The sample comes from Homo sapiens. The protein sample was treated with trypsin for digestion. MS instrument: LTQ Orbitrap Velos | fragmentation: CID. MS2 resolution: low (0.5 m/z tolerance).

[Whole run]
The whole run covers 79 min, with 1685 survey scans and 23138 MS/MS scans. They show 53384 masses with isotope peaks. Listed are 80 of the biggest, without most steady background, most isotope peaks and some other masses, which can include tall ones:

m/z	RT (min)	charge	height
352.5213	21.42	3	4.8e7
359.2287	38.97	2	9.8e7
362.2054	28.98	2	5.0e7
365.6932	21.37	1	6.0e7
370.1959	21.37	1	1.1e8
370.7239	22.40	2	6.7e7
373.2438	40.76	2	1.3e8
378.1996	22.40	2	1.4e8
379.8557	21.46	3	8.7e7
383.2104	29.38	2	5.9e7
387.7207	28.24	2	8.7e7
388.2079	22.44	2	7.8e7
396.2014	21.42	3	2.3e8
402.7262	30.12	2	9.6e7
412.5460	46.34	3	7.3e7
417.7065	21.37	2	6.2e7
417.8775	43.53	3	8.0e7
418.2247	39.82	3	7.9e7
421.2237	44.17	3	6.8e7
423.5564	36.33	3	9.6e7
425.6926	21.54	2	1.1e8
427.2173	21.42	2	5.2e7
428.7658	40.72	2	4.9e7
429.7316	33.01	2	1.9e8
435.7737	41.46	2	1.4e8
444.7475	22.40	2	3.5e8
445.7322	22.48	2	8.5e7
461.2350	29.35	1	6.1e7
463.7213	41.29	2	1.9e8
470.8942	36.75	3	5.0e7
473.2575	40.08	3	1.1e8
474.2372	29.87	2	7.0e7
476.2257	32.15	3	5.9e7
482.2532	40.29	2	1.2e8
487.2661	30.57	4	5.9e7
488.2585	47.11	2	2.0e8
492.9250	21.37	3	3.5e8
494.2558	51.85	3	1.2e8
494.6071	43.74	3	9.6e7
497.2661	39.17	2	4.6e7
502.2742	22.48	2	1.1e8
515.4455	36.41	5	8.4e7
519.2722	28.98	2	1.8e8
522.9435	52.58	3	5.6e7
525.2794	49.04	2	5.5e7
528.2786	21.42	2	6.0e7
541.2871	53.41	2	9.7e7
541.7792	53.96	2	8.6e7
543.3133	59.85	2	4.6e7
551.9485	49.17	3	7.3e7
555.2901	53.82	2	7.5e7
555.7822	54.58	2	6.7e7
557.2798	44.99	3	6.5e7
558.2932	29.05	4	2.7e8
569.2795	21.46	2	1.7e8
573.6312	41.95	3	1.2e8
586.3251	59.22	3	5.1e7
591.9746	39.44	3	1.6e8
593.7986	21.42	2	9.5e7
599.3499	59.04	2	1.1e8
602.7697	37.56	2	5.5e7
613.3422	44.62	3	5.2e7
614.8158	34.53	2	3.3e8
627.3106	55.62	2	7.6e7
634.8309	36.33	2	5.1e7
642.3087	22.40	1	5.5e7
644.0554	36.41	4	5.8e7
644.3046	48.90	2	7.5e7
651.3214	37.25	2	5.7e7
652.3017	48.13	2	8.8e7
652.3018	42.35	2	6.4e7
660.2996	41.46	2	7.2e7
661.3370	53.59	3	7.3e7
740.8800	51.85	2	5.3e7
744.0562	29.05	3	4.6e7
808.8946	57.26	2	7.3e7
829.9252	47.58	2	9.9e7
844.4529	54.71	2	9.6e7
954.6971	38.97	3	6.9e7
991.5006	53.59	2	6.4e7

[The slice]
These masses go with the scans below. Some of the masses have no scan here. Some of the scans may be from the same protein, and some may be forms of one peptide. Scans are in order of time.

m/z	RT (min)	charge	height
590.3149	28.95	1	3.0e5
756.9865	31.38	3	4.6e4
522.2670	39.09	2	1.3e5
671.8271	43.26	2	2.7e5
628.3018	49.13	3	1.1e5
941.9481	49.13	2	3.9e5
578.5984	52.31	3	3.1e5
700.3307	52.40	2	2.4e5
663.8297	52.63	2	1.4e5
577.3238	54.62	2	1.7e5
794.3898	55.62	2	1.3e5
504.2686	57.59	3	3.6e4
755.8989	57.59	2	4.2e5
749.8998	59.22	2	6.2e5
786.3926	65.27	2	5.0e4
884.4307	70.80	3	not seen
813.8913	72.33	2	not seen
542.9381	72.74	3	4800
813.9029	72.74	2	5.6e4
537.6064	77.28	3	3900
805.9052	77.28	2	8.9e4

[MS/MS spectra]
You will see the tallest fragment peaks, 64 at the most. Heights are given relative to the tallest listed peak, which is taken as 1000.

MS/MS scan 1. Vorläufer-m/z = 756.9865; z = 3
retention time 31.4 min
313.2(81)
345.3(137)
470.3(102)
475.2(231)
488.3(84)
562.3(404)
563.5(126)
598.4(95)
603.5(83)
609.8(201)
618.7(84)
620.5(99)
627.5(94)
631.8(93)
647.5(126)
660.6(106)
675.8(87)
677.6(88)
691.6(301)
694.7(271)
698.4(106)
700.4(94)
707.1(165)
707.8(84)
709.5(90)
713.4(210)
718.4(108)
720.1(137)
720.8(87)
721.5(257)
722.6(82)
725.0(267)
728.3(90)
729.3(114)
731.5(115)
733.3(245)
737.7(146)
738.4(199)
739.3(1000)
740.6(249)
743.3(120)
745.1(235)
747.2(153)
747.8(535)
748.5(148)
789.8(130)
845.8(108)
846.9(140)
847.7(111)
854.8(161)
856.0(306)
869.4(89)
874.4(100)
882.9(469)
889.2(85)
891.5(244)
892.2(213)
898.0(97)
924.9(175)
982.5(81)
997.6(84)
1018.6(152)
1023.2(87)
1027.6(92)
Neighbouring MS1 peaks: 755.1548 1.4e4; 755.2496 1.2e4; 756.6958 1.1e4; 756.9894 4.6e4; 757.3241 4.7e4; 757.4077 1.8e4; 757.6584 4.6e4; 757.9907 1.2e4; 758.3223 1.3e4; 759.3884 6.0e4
Rank 1: SEAAEAGN[+0.9840]GAETM[+15.9949]AAEAESAQTR
Confidence in the match: 0.85
Source protein: A-kinase anchor protein 8 (AKAP8, O43823)
Ions assigned: 562.3 = y5; 856.0 = y17++; 691.6 = y6; 891.5 = y8 or y18++; 475.2 = y4; 789.8 = b17++; 563.5 = y5 M+1; 898.0 = b19++; 618.7 = b13++; 997.6 = b21++; 488.3 = b5

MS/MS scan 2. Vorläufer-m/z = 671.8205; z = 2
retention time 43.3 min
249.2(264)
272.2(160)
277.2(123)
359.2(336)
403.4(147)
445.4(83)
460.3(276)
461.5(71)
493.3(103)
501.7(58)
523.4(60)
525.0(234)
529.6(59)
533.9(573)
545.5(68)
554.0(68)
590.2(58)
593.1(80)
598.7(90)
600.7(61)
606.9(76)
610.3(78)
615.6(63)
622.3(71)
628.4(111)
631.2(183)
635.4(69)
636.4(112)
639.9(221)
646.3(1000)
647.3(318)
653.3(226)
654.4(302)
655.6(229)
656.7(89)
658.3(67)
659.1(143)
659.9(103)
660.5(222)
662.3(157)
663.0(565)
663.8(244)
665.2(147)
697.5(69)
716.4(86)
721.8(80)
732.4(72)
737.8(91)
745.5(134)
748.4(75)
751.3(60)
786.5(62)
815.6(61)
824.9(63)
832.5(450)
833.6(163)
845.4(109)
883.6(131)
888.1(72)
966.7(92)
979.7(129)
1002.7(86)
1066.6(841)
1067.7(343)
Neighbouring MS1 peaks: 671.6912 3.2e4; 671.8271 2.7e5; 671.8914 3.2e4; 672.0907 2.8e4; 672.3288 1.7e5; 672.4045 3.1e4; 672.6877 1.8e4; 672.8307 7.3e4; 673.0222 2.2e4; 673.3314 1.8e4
Rank 1: YISM[+15.9949]SVWTSPR
Confidence in the match: 0.99
Source protein: Melanoma antigen preferentially expressed in tumors (PRAME, P78395)
Ions assigned: 646.3 = y5; 1066.6 = y9; 533.9 = y9++; 663.0 = precursor-H2O++; 832.5 = y7; 1067.7 = y9 M+1; 359.2 = y3; 647.3 = y5 M+1; 460.3 = y4; 249.2 = a2; 833.6 = y7 M+1; 272.2 = y2; 745.5 = y6; 277.2 = b2; 628.4 = y5-H2O; 493.3 = b4-H2O; 461.5 = y4 M+1; 697.5 = b6

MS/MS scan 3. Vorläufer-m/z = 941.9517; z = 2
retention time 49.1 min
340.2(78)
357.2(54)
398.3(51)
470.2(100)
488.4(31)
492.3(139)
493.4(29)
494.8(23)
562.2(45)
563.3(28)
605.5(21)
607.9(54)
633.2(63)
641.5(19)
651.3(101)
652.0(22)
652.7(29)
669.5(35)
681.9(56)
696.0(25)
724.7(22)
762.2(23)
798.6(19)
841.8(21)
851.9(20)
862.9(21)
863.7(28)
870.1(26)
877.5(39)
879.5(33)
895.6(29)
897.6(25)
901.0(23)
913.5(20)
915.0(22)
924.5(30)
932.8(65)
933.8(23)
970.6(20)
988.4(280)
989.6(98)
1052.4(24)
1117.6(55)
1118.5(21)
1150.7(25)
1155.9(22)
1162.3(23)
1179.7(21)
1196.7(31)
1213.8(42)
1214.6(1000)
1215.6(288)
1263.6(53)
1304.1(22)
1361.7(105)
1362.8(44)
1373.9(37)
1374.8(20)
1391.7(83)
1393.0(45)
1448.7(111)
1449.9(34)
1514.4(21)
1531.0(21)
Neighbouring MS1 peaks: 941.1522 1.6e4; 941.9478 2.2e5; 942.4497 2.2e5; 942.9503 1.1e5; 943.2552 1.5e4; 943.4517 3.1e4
Rank 1: ASLYSFPEPEAAQPM[+15.9949]TK
Confidence in the match: 0.99
Source protein: Melanoma antigen preferentially expressed in tumors (PRAME, P78395)
Ions assigned: 1214.6 = y11; 1215.6 = y11 M+1; 988.4 = y9; 492.3 = y4; 1448.7 = y13; 1361.7 = y12; 651.3 = b6-H2O; 989.6 = y9 M+1; 1391.7 = b13; 1117.6 = y10; 607.9 = y11++; 1263.6 = b12; 1362.8 = y12 M+1; 877.5 = b8-H2O; 669.5 = b6; 1449.9 = y13 M+1; 1196.7 = y11-H2O; 493.4 = y4 M+1; 895.6 = b8; 494.8 = y9++; 1118.5 = y10 M+1; 970.6 = y9-H2O

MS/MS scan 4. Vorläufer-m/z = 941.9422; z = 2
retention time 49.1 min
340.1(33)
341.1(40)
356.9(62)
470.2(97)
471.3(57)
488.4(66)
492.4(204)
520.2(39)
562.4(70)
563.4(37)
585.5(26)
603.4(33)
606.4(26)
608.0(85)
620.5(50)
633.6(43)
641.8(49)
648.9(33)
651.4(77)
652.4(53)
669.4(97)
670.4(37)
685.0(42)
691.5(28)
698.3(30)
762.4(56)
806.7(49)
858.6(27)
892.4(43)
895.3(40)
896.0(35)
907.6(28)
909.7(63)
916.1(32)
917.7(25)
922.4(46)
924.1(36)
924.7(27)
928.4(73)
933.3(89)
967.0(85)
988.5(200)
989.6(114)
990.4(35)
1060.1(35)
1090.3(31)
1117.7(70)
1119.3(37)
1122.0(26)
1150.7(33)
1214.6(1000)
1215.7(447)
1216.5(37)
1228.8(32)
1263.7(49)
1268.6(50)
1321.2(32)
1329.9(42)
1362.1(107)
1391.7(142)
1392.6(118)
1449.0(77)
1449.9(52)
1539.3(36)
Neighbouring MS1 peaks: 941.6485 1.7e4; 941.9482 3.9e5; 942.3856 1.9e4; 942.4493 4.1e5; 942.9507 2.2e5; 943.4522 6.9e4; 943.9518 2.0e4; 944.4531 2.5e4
Same precursor as scan 3 and at about the same time. The peaks in common include that scan's b6, b12, b13, y4, y9, y10, y11 and y11++.
Rank 1: ASLYSFPEPEAAQPM[+15.9949]TK
Confidence in the match: 0.99
Source protein: Melanoma antigen preferentially expressed in tumors (PRAME, P78395)
Ions assigned: 1214.6 = y11; 1215.7 = y11 M+1; 492.4 = y4; 988.5 = y9; 1391.7 = b13; 1392.6 = b13 M+1; 989.6 = y9 M+1; 669.4 = b6; 933.3 = precursor-H2O++; 608.0 = y11++; 651.4 = b6-H2O; 1117.7 = y10; 762.4 = y7; 620.5 = y5; 1263.7 = b12; 670.4 = b6 M+1; 603.4 = y5-NH3; 691.5 = y6

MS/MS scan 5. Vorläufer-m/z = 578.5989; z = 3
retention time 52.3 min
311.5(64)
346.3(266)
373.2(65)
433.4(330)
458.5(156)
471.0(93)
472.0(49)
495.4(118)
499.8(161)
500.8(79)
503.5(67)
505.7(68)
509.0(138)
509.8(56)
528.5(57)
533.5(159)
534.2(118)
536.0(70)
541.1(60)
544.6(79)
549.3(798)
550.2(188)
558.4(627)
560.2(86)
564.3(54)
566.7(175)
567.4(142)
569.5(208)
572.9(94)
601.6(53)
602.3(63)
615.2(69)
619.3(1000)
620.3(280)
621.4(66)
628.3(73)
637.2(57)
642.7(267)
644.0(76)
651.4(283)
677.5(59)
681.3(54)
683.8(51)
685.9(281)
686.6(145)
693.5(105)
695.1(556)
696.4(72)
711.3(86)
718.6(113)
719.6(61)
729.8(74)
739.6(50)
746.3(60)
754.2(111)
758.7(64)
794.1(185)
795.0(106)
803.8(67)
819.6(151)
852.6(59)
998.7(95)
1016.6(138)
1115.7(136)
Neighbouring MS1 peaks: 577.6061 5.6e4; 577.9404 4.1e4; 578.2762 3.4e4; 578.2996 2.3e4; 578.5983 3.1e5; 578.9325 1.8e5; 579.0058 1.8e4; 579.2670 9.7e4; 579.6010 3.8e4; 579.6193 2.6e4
Rank 1: NSHQDFWTVWSGNR
Confidence in the match: 0.90
Source protein: Melanoma antigen preferentially expressed in tumors (PRAME, P78395)
Ions assigned: 619.3 = y5; 549.3 = b9-H2O++; 558.4 = b9++; 695.1 = b11++; 433.4 = y4; 651.4 = b10++; 620.3 = y5 M+1; 642.7 = b10-H2O++; 346.3 = y3; 499.8 = b8-H2O++; 458.5 = b7++; 819.6 = y7; 509.0 = b8++; 1016.6 = b8; 1115.7 = b9; 718.6 = y6; 998.7 = b8-H2O; 572.9 = precursor-H2O+++; 503.5 = y8++; 311.5 = a3; 719.6 = y6 M+1; 564.3 = b5-H2O

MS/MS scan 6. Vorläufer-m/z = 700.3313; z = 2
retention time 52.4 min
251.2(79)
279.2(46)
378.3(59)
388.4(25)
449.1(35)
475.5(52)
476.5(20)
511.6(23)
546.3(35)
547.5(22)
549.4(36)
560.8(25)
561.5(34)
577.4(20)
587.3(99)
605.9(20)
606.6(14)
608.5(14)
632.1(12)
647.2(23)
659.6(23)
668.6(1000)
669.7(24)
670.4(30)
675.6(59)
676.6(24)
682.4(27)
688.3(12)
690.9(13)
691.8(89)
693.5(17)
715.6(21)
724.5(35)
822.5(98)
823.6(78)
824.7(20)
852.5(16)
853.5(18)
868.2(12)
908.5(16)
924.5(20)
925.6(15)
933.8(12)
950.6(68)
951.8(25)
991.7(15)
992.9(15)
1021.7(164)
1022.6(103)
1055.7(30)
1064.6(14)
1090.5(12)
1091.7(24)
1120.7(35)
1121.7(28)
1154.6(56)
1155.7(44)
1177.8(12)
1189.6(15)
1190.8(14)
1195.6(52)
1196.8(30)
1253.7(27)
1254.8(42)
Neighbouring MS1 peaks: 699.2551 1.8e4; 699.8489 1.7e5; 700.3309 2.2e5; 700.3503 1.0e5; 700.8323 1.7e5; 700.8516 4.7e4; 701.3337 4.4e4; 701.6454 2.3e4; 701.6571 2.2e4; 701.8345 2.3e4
Rank 1: DYVAQFEASALGK via the M+1 peak
Confidence in the match: 0.90
Source protein: Apolipoprotein A-I (APOA1, P15497, Bos taurus), a common contaminant
Ions assigned: 1021.7 = y10; 1022.6 = y10 M+1; 822.5 = y8; 691.8 = precursor-NH3++; 251.2 = a2; 950.6 = y9; 675.6 = y7; 378.3 = b3; 475.5 = y5; 1195.6 = b11; 279.2 = b2; 549.4 = a5; 724.5 = b6; 1120.7 = y11; 1196.8 = b11 M+1; 1121.7 = y11 M+1; 951.8 = y9 M+1; 388.4 = y4; 676.6 = y7 M+1; 511.6 = y10++; 924.5 = b8; 476.5 = y5 M+1; 853.5 = b7; 925.6 = b8 M+1

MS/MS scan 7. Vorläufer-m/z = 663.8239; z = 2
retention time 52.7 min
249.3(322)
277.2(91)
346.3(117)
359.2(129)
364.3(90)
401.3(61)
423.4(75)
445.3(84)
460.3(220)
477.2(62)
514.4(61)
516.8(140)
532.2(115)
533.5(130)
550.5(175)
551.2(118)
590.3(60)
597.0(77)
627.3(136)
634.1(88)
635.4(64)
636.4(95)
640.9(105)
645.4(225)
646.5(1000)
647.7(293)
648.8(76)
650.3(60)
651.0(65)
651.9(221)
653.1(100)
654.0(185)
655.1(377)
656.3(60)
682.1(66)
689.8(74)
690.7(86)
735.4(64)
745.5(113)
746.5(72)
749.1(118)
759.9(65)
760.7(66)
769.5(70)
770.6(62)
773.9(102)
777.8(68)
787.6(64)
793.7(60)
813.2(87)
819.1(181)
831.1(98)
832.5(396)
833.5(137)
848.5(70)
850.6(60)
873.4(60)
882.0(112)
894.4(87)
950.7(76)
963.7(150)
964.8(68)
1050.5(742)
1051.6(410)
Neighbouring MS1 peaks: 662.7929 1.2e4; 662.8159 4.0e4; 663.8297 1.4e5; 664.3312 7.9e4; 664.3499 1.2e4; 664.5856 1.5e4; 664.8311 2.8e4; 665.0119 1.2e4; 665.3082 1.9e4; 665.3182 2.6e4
Compared with scan 2, this peptide measures about 15.99 Da lighter. Shared peaks include that scan's b2, y3, y4, y5, y6 and y7. Moved by the same mass: scan 2's y9 to 1050.5.
Rank 1: YISMSVWTSPR
Confidence in the match: 0.99
Source protein: Melanoma antigen preferentially expressed in tumors (PRAME, P78395)
Ions assigned: 646.5 = y5; 1050.5 = y9; 1051.6 = y9 M+1; 832.5 = y7; 655.1 = precursor-H2O++; 249.3 = a2; 647.7 = y5 M+1; 460.3 = y4; 963.7 = y8; 833.5 = y7 M+1; 359.2 = y3; 346.3 = b3-H2O; 745.5 = y6; 277.2 = b2; 364.3 = b3; 950.7 = b8-H2O; 964.8 = y8 M+1; 477.2 = b4-H2O

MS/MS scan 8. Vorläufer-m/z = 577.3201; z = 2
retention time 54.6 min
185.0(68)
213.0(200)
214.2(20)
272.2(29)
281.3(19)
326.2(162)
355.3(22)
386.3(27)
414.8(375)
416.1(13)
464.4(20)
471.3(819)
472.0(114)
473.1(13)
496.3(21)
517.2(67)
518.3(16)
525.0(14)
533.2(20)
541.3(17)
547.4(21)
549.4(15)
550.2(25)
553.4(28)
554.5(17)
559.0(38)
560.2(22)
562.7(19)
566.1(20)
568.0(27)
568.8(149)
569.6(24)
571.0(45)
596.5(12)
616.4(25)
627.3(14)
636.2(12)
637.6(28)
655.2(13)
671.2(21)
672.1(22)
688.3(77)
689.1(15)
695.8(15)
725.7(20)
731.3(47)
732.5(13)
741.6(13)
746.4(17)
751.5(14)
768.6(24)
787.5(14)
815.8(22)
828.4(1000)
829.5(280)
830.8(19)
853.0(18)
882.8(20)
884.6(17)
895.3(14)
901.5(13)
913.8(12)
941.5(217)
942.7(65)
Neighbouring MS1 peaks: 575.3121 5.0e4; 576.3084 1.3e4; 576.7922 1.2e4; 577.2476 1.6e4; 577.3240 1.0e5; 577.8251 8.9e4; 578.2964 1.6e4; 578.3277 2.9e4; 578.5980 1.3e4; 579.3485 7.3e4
Rank 1: IVLPDVMNPR
Confidence in the match: 0.99
Source protein: Zinc finger and BTB domain-containing protein 43 (ZBTB43, O43298)
Ions assigned: 828.4 = y7; 471.3 = y8++; 414.8 = y7++; 829.5 = y7 M+1; 941.5 = y8; 213.0 = b2; 326.2 = b3; 517.2 = y4; 942.7 = y8 M+1; 731.3 = y6; 272.2 = y2; 637.6 = b6; 386.3 = y3; 616.4 = y5; 768.6 = b7; 518.3 = y4 M+1; 732.5 = y6 M+1

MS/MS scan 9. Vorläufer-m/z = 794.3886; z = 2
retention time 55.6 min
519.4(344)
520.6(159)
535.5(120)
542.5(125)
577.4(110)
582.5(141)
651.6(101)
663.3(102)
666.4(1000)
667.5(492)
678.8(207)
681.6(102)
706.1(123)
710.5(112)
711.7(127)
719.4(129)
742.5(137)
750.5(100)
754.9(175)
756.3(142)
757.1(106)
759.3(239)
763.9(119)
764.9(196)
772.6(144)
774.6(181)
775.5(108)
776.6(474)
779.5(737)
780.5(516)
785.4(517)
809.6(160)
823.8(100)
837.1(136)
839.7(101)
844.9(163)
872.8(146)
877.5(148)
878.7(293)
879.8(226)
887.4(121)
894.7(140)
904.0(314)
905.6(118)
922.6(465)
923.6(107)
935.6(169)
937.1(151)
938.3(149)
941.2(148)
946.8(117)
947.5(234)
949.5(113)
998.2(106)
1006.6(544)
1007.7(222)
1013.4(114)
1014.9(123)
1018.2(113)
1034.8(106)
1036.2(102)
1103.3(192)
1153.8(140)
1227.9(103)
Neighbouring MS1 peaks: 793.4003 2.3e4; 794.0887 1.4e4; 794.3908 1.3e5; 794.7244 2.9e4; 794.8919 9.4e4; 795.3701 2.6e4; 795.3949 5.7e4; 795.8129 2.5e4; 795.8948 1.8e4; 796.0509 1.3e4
Rank 1: ASEFM[+15.9949]QVIFGTDVK
Confidence in the match: 0.99
Source protein: Melanoma-associated antigen 9 (MAGEA9, P43362)
Ions assigned: 666.4 = y6; 779.5 = y7; 1006.6 = y9; 785.4 = precursor-H2O++; 667.5 = y6 M+1; 922.6 = b8; 519.4 = y5; 878.7 = y8; 1007.7 = y9 M+1; 809.6 = b7; 582.5 = b5; 1153.8 = y10; 710.5 = b6; 577.4 = y10++; 923.6 = b8 M+1

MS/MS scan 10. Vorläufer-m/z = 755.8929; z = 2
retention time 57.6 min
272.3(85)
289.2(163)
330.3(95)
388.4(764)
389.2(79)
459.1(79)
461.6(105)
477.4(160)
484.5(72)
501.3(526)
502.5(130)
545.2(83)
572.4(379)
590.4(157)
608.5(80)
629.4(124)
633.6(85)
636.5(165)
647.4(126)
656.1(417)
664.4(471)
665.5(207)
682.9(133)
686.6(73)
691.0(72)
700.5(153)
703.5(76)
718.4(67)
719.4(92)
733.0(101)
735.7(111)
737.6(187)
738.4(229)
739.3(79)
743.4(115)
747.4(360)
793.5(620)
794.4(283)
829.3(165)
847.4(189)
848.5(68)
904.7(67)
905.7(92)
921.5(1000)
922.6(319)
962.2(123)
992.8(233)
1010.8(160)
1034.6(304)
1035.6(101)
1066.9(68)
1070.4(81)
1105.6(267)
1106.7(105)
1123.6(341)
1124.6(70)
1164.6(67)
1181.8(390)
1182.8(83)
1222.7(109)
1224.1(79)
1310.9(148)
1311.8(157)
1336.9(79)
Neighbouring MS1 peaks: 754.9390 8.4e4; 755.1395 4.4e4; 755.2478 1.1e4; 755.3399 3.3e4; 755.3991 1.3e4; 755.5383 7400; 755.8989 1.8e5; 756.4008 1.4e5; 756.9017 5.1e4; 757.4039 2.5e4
Rank 1: TVEFLQEYIVNR
Confidence in the match: 0.99
Source protein: A-kinase anchor protein 8 (AKAP8, O43823)
Ions assigned: 921.5 = y7; 388.4 = y3; 793.5 = y6; 501.3 = y4; 664.4 = y5; 656.1 = y10++; 1181.8 = y9; 572.4 = b5-H2O; 1123.6 = b9; 922.6 = y7 M+1; 1034.6 = y8; 794.4 = y6 M+1; 1105.6 = b9-H2O; 665.5 = y5 M+1; 847.4 = b7; 289.2 = y2; 477.4 = b4; 590.4 = b5; 700.5 = b6-H2O; 502.5 = y4 M+1; 647.4 = y5-NH3; 1222.7 = b10; 1106.7 = b9-H2O M+1; 461.6 = y7++; 1035.6 = y8 M+1; 330.3 = b3; 272.3 = y2-NH3; 1182.8 = y9 M+1; 389.2 = y3 M+1; 459.1 = b4-H2O; 1336.9 = b11; 484.5 = y4-NH3; 1124.6 = b9 M+1; 848.5 = b7 M+1; 718.4 = b6; 1164.6 = y9-NH3

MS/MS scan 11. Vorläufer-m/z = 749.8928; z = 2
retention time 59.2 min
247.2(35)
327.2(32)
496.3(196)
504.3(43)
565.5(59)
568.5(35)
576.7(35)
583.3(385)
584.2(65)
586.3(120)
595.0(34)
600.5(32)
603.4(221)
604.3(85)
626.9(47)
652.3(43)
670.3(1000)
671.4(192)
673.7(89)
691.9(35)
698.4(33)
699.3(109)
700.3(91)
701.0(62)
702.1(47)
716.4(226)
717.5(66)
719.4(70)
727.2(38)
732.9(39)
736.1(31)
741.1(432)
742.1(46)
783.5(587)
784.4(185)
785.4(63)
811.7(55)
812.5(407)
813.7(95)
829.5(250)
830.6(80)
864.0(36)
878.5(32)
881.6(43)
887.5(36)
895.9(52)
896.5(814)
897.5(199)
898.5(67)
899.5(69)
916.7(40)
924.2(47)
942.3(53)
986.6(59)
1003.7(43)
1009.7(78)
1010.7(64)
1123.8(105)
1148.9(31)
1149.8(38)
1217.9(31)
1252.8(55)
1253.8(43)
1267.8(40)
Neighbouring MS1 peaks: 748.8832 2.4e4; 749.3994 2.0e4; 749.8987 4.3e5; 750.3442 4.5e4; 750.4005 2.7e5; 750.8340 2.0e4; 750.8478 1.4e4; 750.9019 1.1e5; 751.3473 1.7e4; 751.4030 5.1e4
Rank 1: VFENILLSSYTGR
Confidence in the match: 0.99
Source protein: Zinc finger and BTB domain-containing protein 43 (ZBTB43, O43298)
Ions assigned: 670.3 = y6; 896.5 = y8; 783.5 = y7; 741.1 = precursor-H2O++; 812.5 = b7-NH3; 583.3 = y5; 829.5 = b7; 716.4 = b6; 603.4 = b5; 897.5 = y8 M+1; 496.3 = y4; 671.4 = y6 M+1; 784.4 = y7 M+1; 586.3 = b5-NH3; 699.3 = b6-NH3; 1123.8 = y10; 813.7 = b7-NH3 M+1; 604.3 = b5 M+1; 830.6 = b7 M+1; 1009.7 = y9; 899.5 = b8-NH3; 717.5 = b6 M+1; 584.2 = y5 M+1; 1010.7 = y9 M+1; 986.6 = b9-NH3; 1252.8 = y11; 626.9 = y11++; 652.3 = y6-H2O; 1253.8 = y11 M+1; 1003.7 = b9; 1267.8 = b11; 247.2 = b2; 698.4 = b6-H2O; 878.5 = y8-H2O

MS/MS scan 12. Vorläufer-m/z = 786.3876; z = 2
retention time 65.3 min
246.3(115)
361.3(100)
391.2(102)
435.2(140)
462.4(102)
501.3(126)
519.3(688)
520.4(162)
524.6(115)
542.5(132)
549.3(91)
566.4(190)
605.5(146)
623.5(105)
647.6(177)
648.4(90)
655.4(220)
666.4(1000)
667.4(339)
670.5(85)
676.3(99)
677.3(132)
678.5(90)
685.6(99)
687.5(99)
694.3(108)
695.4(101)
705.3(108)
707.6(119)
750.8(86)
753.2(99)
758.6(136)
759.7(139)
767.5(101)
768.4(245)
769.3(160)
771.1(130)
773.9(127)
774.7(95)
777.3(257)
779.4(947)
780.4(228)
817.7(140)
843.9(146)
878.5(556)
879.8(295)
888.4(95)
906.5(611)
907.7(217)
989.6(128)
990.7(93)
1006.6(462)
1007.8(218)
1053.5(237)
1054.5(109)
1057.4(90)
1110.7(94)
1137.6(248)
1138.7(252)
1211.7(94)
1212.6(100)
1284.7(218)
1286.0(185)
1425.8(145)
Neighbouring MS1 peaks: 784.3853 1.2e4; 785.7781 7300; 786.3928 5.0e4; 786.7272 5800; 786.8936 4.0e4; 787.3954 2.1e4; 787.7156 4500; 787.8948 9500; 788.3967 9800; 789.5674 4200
Against scan 9, this peptide measures about 16.00 Da lighter. Shared peaks include scan 9's y5, y6, y7, y8 and y9. Shifted by that mass: scan 9's b6 to 694.3, b8 to 906.5, y10 to 1137.6.
Rank 1: ASEFMQVIFGTDVK
Confidence in the match: 0.99
Source protein: Melanoma-associated antigen 9 (MAGEA9, P43362)
Ions assigned: 666.4 = y6; 779.4 = y7; 519.3 = y5; 906.5 = b8; 878.5 = y8; 1006.6 = y9; 667.4 = y6 M+1; 777.3 = precursor-H2O++; 1137.6 = y10; 1053.5 = b9; 780.4 = y7 M+1; 1007.8 = y9 M+1; 1284.7 = y11; 520.4 = y5 M+1; 1425.8 = b13; 435.2 = b4; 677.3 = b6-NH3; 501.3 = y5-H2O; 707.6 = y12++; 246.3 = y2; 1054.5 = b9 M+1; 694.3 = b6; 462.4 = y4; 361.3 = y3; 676.3 = b6-H2O; 888.4 = b8-H2O; 1211.7 = b11

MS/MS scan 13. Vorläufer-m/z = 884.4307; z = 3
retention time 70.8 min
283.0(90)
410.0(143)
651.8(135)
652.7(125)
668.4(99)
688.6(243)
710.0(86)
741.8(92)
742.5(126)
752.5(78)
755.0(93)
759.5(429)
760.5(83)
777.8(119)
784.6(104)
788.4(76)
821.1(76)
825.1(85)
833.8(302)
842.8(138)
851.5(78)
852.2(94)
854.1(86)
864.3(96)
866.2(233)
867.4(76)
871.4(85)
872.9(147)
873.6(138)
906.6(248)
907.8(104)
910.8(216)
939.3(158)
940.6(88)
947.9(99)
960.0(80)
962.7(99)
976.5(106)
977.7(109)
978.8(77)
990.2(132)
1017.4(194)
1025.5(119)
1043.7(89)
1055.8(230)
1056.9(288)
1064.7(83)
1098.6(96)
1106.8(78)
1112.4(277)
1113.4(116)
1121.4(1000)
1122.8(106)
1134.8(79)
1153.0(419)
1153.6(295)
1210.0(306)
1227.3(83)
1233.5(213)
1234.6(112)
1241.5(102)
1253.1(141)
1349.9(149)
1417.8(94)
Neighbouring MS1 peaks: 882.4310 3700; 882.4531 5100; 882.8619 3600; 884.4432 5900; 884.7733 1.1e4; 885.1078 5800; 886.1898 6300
Rank 1: FYVPPTQ[+0.9840]EDGVDPVEAFAQNVLSK
Confidence in the match: 0.40
Other contenders: FYVPPTQEDGVDPVEAFAQNVLSK via the M+1 peak, 0.20
Source protein: FACT complex subunit SSRP1 (SSRP1, Q08945), if the peptide is right
Ions assigned, assuming the first: 1121.4 = y21++; 759.5 = y7; 1153.0 = b21++; 1210.0 = b22++; 906.6 = y8; 688.6 = y6; 873.6 = b16++; 651.8 = y12++; 742.5 = y7-NH3; 977.7 = y9; 907.8 = y8 M+1; 1417.8 = y13; 760.5 = y7 M+1; 1106.8 = y10; 978.8 = y9 M+1

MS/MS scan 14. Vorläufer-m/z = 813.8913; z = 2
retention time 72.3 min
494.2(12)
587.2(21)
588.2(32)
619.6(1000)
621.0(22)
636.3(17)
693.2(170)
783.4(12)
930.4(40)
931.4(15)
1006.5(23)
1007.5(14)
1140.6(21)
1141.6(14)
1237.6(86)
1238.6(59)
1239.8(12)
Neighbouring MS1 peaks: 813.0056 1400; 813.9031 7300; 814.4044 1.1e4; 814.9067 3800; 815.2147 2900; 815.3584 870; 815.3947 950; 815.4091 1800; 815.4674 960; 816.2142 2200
Rank 1: ELFPPLFM[+15.9949]AAFDGR
Confidence in the match: 0.99
Source protein: Melanoma antigen preferentially expressed in tumors (PRAME, P78395)
Ions assigned: 619.6 = y11++; 693.2 = y12++; 1237.6 = y11; 1238.6 = y11 M+1; 930.4 = y8; 1140.6 = y10; 636.3 = y6; 931.4 = y8 M+1; 1141.6 = y10 M+1; 494.2 = y4; 783.4 = y7

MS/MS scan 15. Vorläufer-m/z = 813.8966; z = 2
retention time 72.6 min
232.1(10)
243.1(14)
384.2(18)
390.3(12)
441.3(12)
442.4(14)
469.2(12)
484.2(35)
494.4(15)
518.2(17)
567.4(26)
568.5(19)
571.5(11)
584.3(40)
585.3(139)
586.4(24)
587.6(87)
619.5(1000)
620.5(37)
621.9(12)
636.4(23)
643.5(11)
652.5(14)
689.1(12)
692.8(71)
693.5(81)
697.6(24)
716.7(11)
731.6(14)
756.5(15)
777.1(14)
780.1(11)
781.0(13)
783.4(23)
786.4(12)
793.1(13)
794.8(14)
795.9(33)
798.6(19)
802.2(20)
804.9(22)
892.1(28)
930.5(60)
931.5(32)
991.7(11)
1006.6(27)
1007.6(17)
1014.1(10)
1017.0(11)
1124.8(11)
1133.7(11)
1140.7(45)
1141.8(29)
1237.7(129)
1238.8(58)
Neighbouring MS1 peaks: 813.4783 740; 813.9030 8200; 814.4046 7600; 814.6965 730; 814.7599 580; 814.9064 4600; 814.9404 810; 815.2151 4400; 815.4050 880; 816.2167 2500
Same precursor as scan 14 and at about the same time. The peaks in common include scan 14's y6, y7, y8, y10, y11, y11++ and y12++.
Rank 1: ELFPPLFM[+15.9949]AAFDGR
Confidence in the match: 0.99
Source protein: Melanoma antigen preferentially expressed in tumors (PRAME, P78395)
Ions assigned: 619.5 = y11++; 1237.7 = y11; 692.8 = y12++; 930.5 = y8; 1238.8 = y11 M+1; 1140.7 = y10; 584.3 = b5; 931.5 = y8 M+1; 1141.8 = y10 M+1; 697.6 = b6; 783.4 = y7; 636.4 = y6

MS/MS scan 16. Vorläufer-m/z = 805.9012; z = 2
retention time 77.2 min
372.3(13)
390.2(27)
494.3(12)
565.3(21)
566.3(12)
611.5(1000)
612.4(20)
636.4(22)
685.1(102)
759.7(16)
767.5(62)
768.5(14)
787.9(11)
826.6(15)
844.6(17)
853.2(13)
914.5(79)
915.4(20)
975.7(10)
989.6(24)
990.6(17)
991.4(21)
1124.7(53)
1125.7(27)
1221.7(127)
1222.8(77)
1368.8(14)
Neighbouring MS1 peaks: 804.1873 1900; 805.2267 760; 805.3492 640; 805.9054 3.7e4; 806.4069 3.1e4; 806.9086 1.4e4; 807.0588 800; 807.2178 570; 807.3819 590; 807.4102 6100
Against scan 14, this peptide measures about 15.98 Da lighter. The peaks in common include scan 14's y4 and y6. Moved by the same mass, divided by the ion's charge: that scan's y7 to 767.5, y8 to 914.5, y10 to 1124.7, y11 to 1221.7, y11++ to 611.5.
Rank 1: ELFPPLFMAAFDGR
Confidence in the match: 0.99
Source protein: Melanoma antigen preferentially expressed in tumors (PRAME, P78395)
Ions assigned: 611.5 = y11++; 1221.7 = y11; 685.1 = y12++; 914.5 = y8; 1222.8 = y11 M+1; 767.5 = y7; 1124.7 = y10; 390.2 = b3; 1125.7 = y10 M+1; 636.4 = y6; 565.3 = y5; 915.4 = y8 M+1; 844.6 = b7; 826.6 = b7-H2O; 768.5 = y7 M+1; 372.3 = b3-H2O; 494.3 = y4; 975.7 = b8

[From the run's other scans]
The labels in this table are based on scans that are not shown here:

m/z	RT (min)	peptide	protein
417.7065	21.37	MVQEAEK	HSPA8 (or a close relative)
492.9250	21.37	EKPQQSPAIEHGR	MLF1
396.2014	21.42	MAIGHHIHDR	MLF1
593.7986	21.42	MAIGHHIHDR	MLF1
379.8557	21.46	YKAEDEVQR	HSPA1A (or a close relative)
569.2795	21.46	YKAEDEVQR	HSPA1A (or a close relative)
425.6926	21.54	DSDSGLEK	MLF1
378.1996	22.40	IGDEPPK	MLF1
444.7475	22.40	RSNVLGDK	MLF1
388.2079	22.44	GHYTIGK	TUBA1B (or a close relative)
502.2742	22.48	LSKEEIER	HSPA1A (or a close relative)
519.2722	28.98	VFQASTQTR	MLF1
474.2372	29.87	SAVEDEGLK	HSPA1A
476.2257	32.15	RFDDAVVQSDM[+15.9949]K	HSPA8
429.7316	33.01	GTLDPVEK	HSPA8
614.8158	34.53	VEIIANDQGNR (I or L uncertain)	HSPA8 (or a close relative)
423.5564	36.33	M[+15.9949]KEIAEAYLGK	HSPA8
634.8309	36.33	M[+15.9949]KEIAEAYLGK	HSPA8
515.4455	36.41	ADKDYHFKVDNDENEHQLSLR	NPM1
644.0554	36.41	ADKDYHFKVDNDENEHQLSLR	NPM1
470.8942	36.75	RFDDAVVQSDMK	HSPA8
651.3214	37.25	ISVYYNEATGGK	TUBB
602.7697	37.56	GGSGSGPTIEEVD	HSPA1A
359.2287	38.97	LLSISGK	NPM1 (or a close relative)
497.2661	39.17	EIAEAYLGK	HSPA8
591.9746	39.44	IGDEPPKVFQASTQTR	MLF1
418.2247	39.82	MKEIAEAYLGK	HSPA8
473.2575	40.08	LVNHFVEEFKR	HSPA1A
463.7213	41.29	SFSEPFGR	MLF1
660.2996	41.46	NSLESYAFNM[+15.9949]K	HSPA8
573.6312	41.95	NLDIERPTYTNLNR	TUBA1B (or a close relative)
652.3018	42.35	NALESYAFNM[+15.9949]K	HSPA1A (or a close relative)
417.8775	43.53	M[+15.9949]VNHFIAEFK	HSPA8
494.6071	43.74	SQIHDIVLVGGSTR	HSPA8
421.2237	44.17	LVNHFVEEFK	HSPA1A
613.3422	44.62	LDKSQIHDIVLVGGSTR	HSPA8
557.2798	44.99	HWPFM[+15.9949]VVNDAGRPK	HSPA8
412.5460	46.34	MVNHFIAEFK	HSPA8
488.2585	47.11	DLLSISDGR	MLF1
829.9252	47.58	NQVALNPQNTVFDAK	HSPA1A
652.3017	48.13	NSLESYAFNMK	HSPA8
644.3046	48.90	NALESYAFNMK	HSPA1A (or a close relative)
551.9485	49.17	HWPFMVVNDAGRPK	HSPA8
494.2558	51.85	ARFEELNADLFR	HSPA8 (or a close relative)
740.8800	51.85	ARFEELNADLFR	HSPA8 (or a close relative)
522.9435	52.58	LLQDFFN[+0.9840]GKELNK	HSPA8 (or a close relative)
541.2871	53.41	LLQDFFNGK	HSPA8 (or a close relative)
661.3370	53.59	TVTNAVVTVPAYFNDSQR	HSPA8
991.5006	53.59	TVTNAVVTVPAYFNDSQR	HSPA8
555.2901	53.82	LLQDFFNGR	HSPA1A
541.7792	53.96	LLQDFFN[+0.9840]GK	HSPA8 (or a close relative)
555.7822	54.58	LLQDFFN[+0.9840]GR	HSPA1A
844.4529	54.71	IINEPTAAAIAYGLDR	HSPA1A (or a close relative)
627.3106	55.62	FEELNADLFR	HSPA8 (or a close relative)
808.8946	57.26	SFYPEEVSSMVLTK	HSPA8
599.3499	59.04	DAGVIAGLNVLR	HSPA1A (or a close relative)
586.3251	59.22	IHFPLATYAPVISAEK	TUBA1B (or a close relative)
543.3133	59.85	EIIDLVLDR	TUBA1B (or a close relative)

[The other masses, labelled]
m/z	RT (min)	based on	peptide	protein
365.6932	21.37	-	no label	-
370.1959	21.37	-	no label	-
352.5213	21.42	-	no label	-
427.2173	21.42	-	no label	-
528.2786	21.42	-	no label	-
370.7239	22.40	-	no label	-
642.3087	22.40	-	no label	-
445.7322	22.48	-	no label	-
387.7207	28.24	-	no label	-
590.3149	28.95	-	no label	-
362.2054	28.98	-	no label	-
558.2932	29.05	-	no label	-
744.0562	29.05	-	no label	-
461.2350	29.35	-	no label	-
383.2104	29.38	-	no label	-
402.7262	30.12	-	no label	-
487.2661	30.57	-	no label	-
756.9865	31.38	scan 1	SEAAEAGN[+0.9840]GAETM[+15.9949]AAEAESAQTR	AKAP8
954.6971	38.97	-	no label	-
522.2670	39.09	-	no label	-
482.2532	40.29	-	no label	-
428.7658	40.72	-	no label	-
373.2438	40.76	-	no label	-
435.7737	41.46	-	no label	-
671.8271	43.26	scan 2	YISM[+15.9949]SVWTSPR	PRAME
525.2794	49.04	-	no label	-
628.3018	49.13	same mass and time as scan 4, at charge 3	ASLYSFPEPEAAQPM[+15.9949]TK	PRAME
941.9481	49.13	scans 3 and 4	ASLYSFPEPEAAQPM[+15.9949]TK	PRAME
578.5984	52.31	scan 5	NSHQDFWTVWSGNR	PRAME
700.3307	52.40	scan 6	DYVAQFEASALGK via the M+1 peak	APOA1 of Bos taurus, a contaminant
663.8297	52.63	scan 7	YISMSVWTSPR	PRAME
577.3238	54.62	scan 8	IVLPDVMNPR	ZBTB43
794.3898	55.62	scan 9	ASEFM[+15.9949]QVIFGTDVK	MAGEA9
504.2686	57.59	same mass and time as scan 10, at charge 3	TVEFLQEYIVNR	AKAP8
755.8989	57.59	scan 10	TVEFLQEYIVNR	AKAP8
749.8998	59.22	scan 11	VFENILLSSYTGR	ZBTB43
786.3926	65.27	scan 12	ASEFMQVIFGTDVK	MAGEA9
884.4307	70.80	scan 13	FYVPPTQ[+0.9840]EDGVDPVEAFAQNVLSK (only a guess)	SSRP1, if the peptide is right
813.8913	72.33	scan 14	ELFPPLFM[+15.9949]AAFDGR	PRAME
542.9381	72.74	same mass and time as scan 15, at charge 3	ELFPPLFM[+15.9949]AAFDGR	PRAME
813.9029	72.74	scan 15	ELFPPLFM[+15.9949]AAFDGR	PRAME
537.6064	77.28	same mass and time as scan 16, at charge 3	ELFPPLFMAAFDGR	PRAME
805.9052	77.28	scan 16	ELFPPLFMAAFDGR	PRAME

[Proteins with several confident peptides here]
- Scans 1 and 10: 2 peptides of A-kinase anchor protein 8 (AKAP8, O43823). These scans cover residues 429-440 and 644-666 of its 692 residues.
- Scans 2, 3, 4, 5, 7, 14, 15 and 16: 4 peptides of Melanoma antigen preferentially expressed in tumors (PRAME, P78395). These scans cover residues 14-24, 51-64 and 127-157 of its 509 residues.
- Scans 8 and 11: 2 peptides of Zinc finger and BTB domain-containing protein 43 (ZBTB43, O43298). These scans cover residues 70-92 of its 467 residues.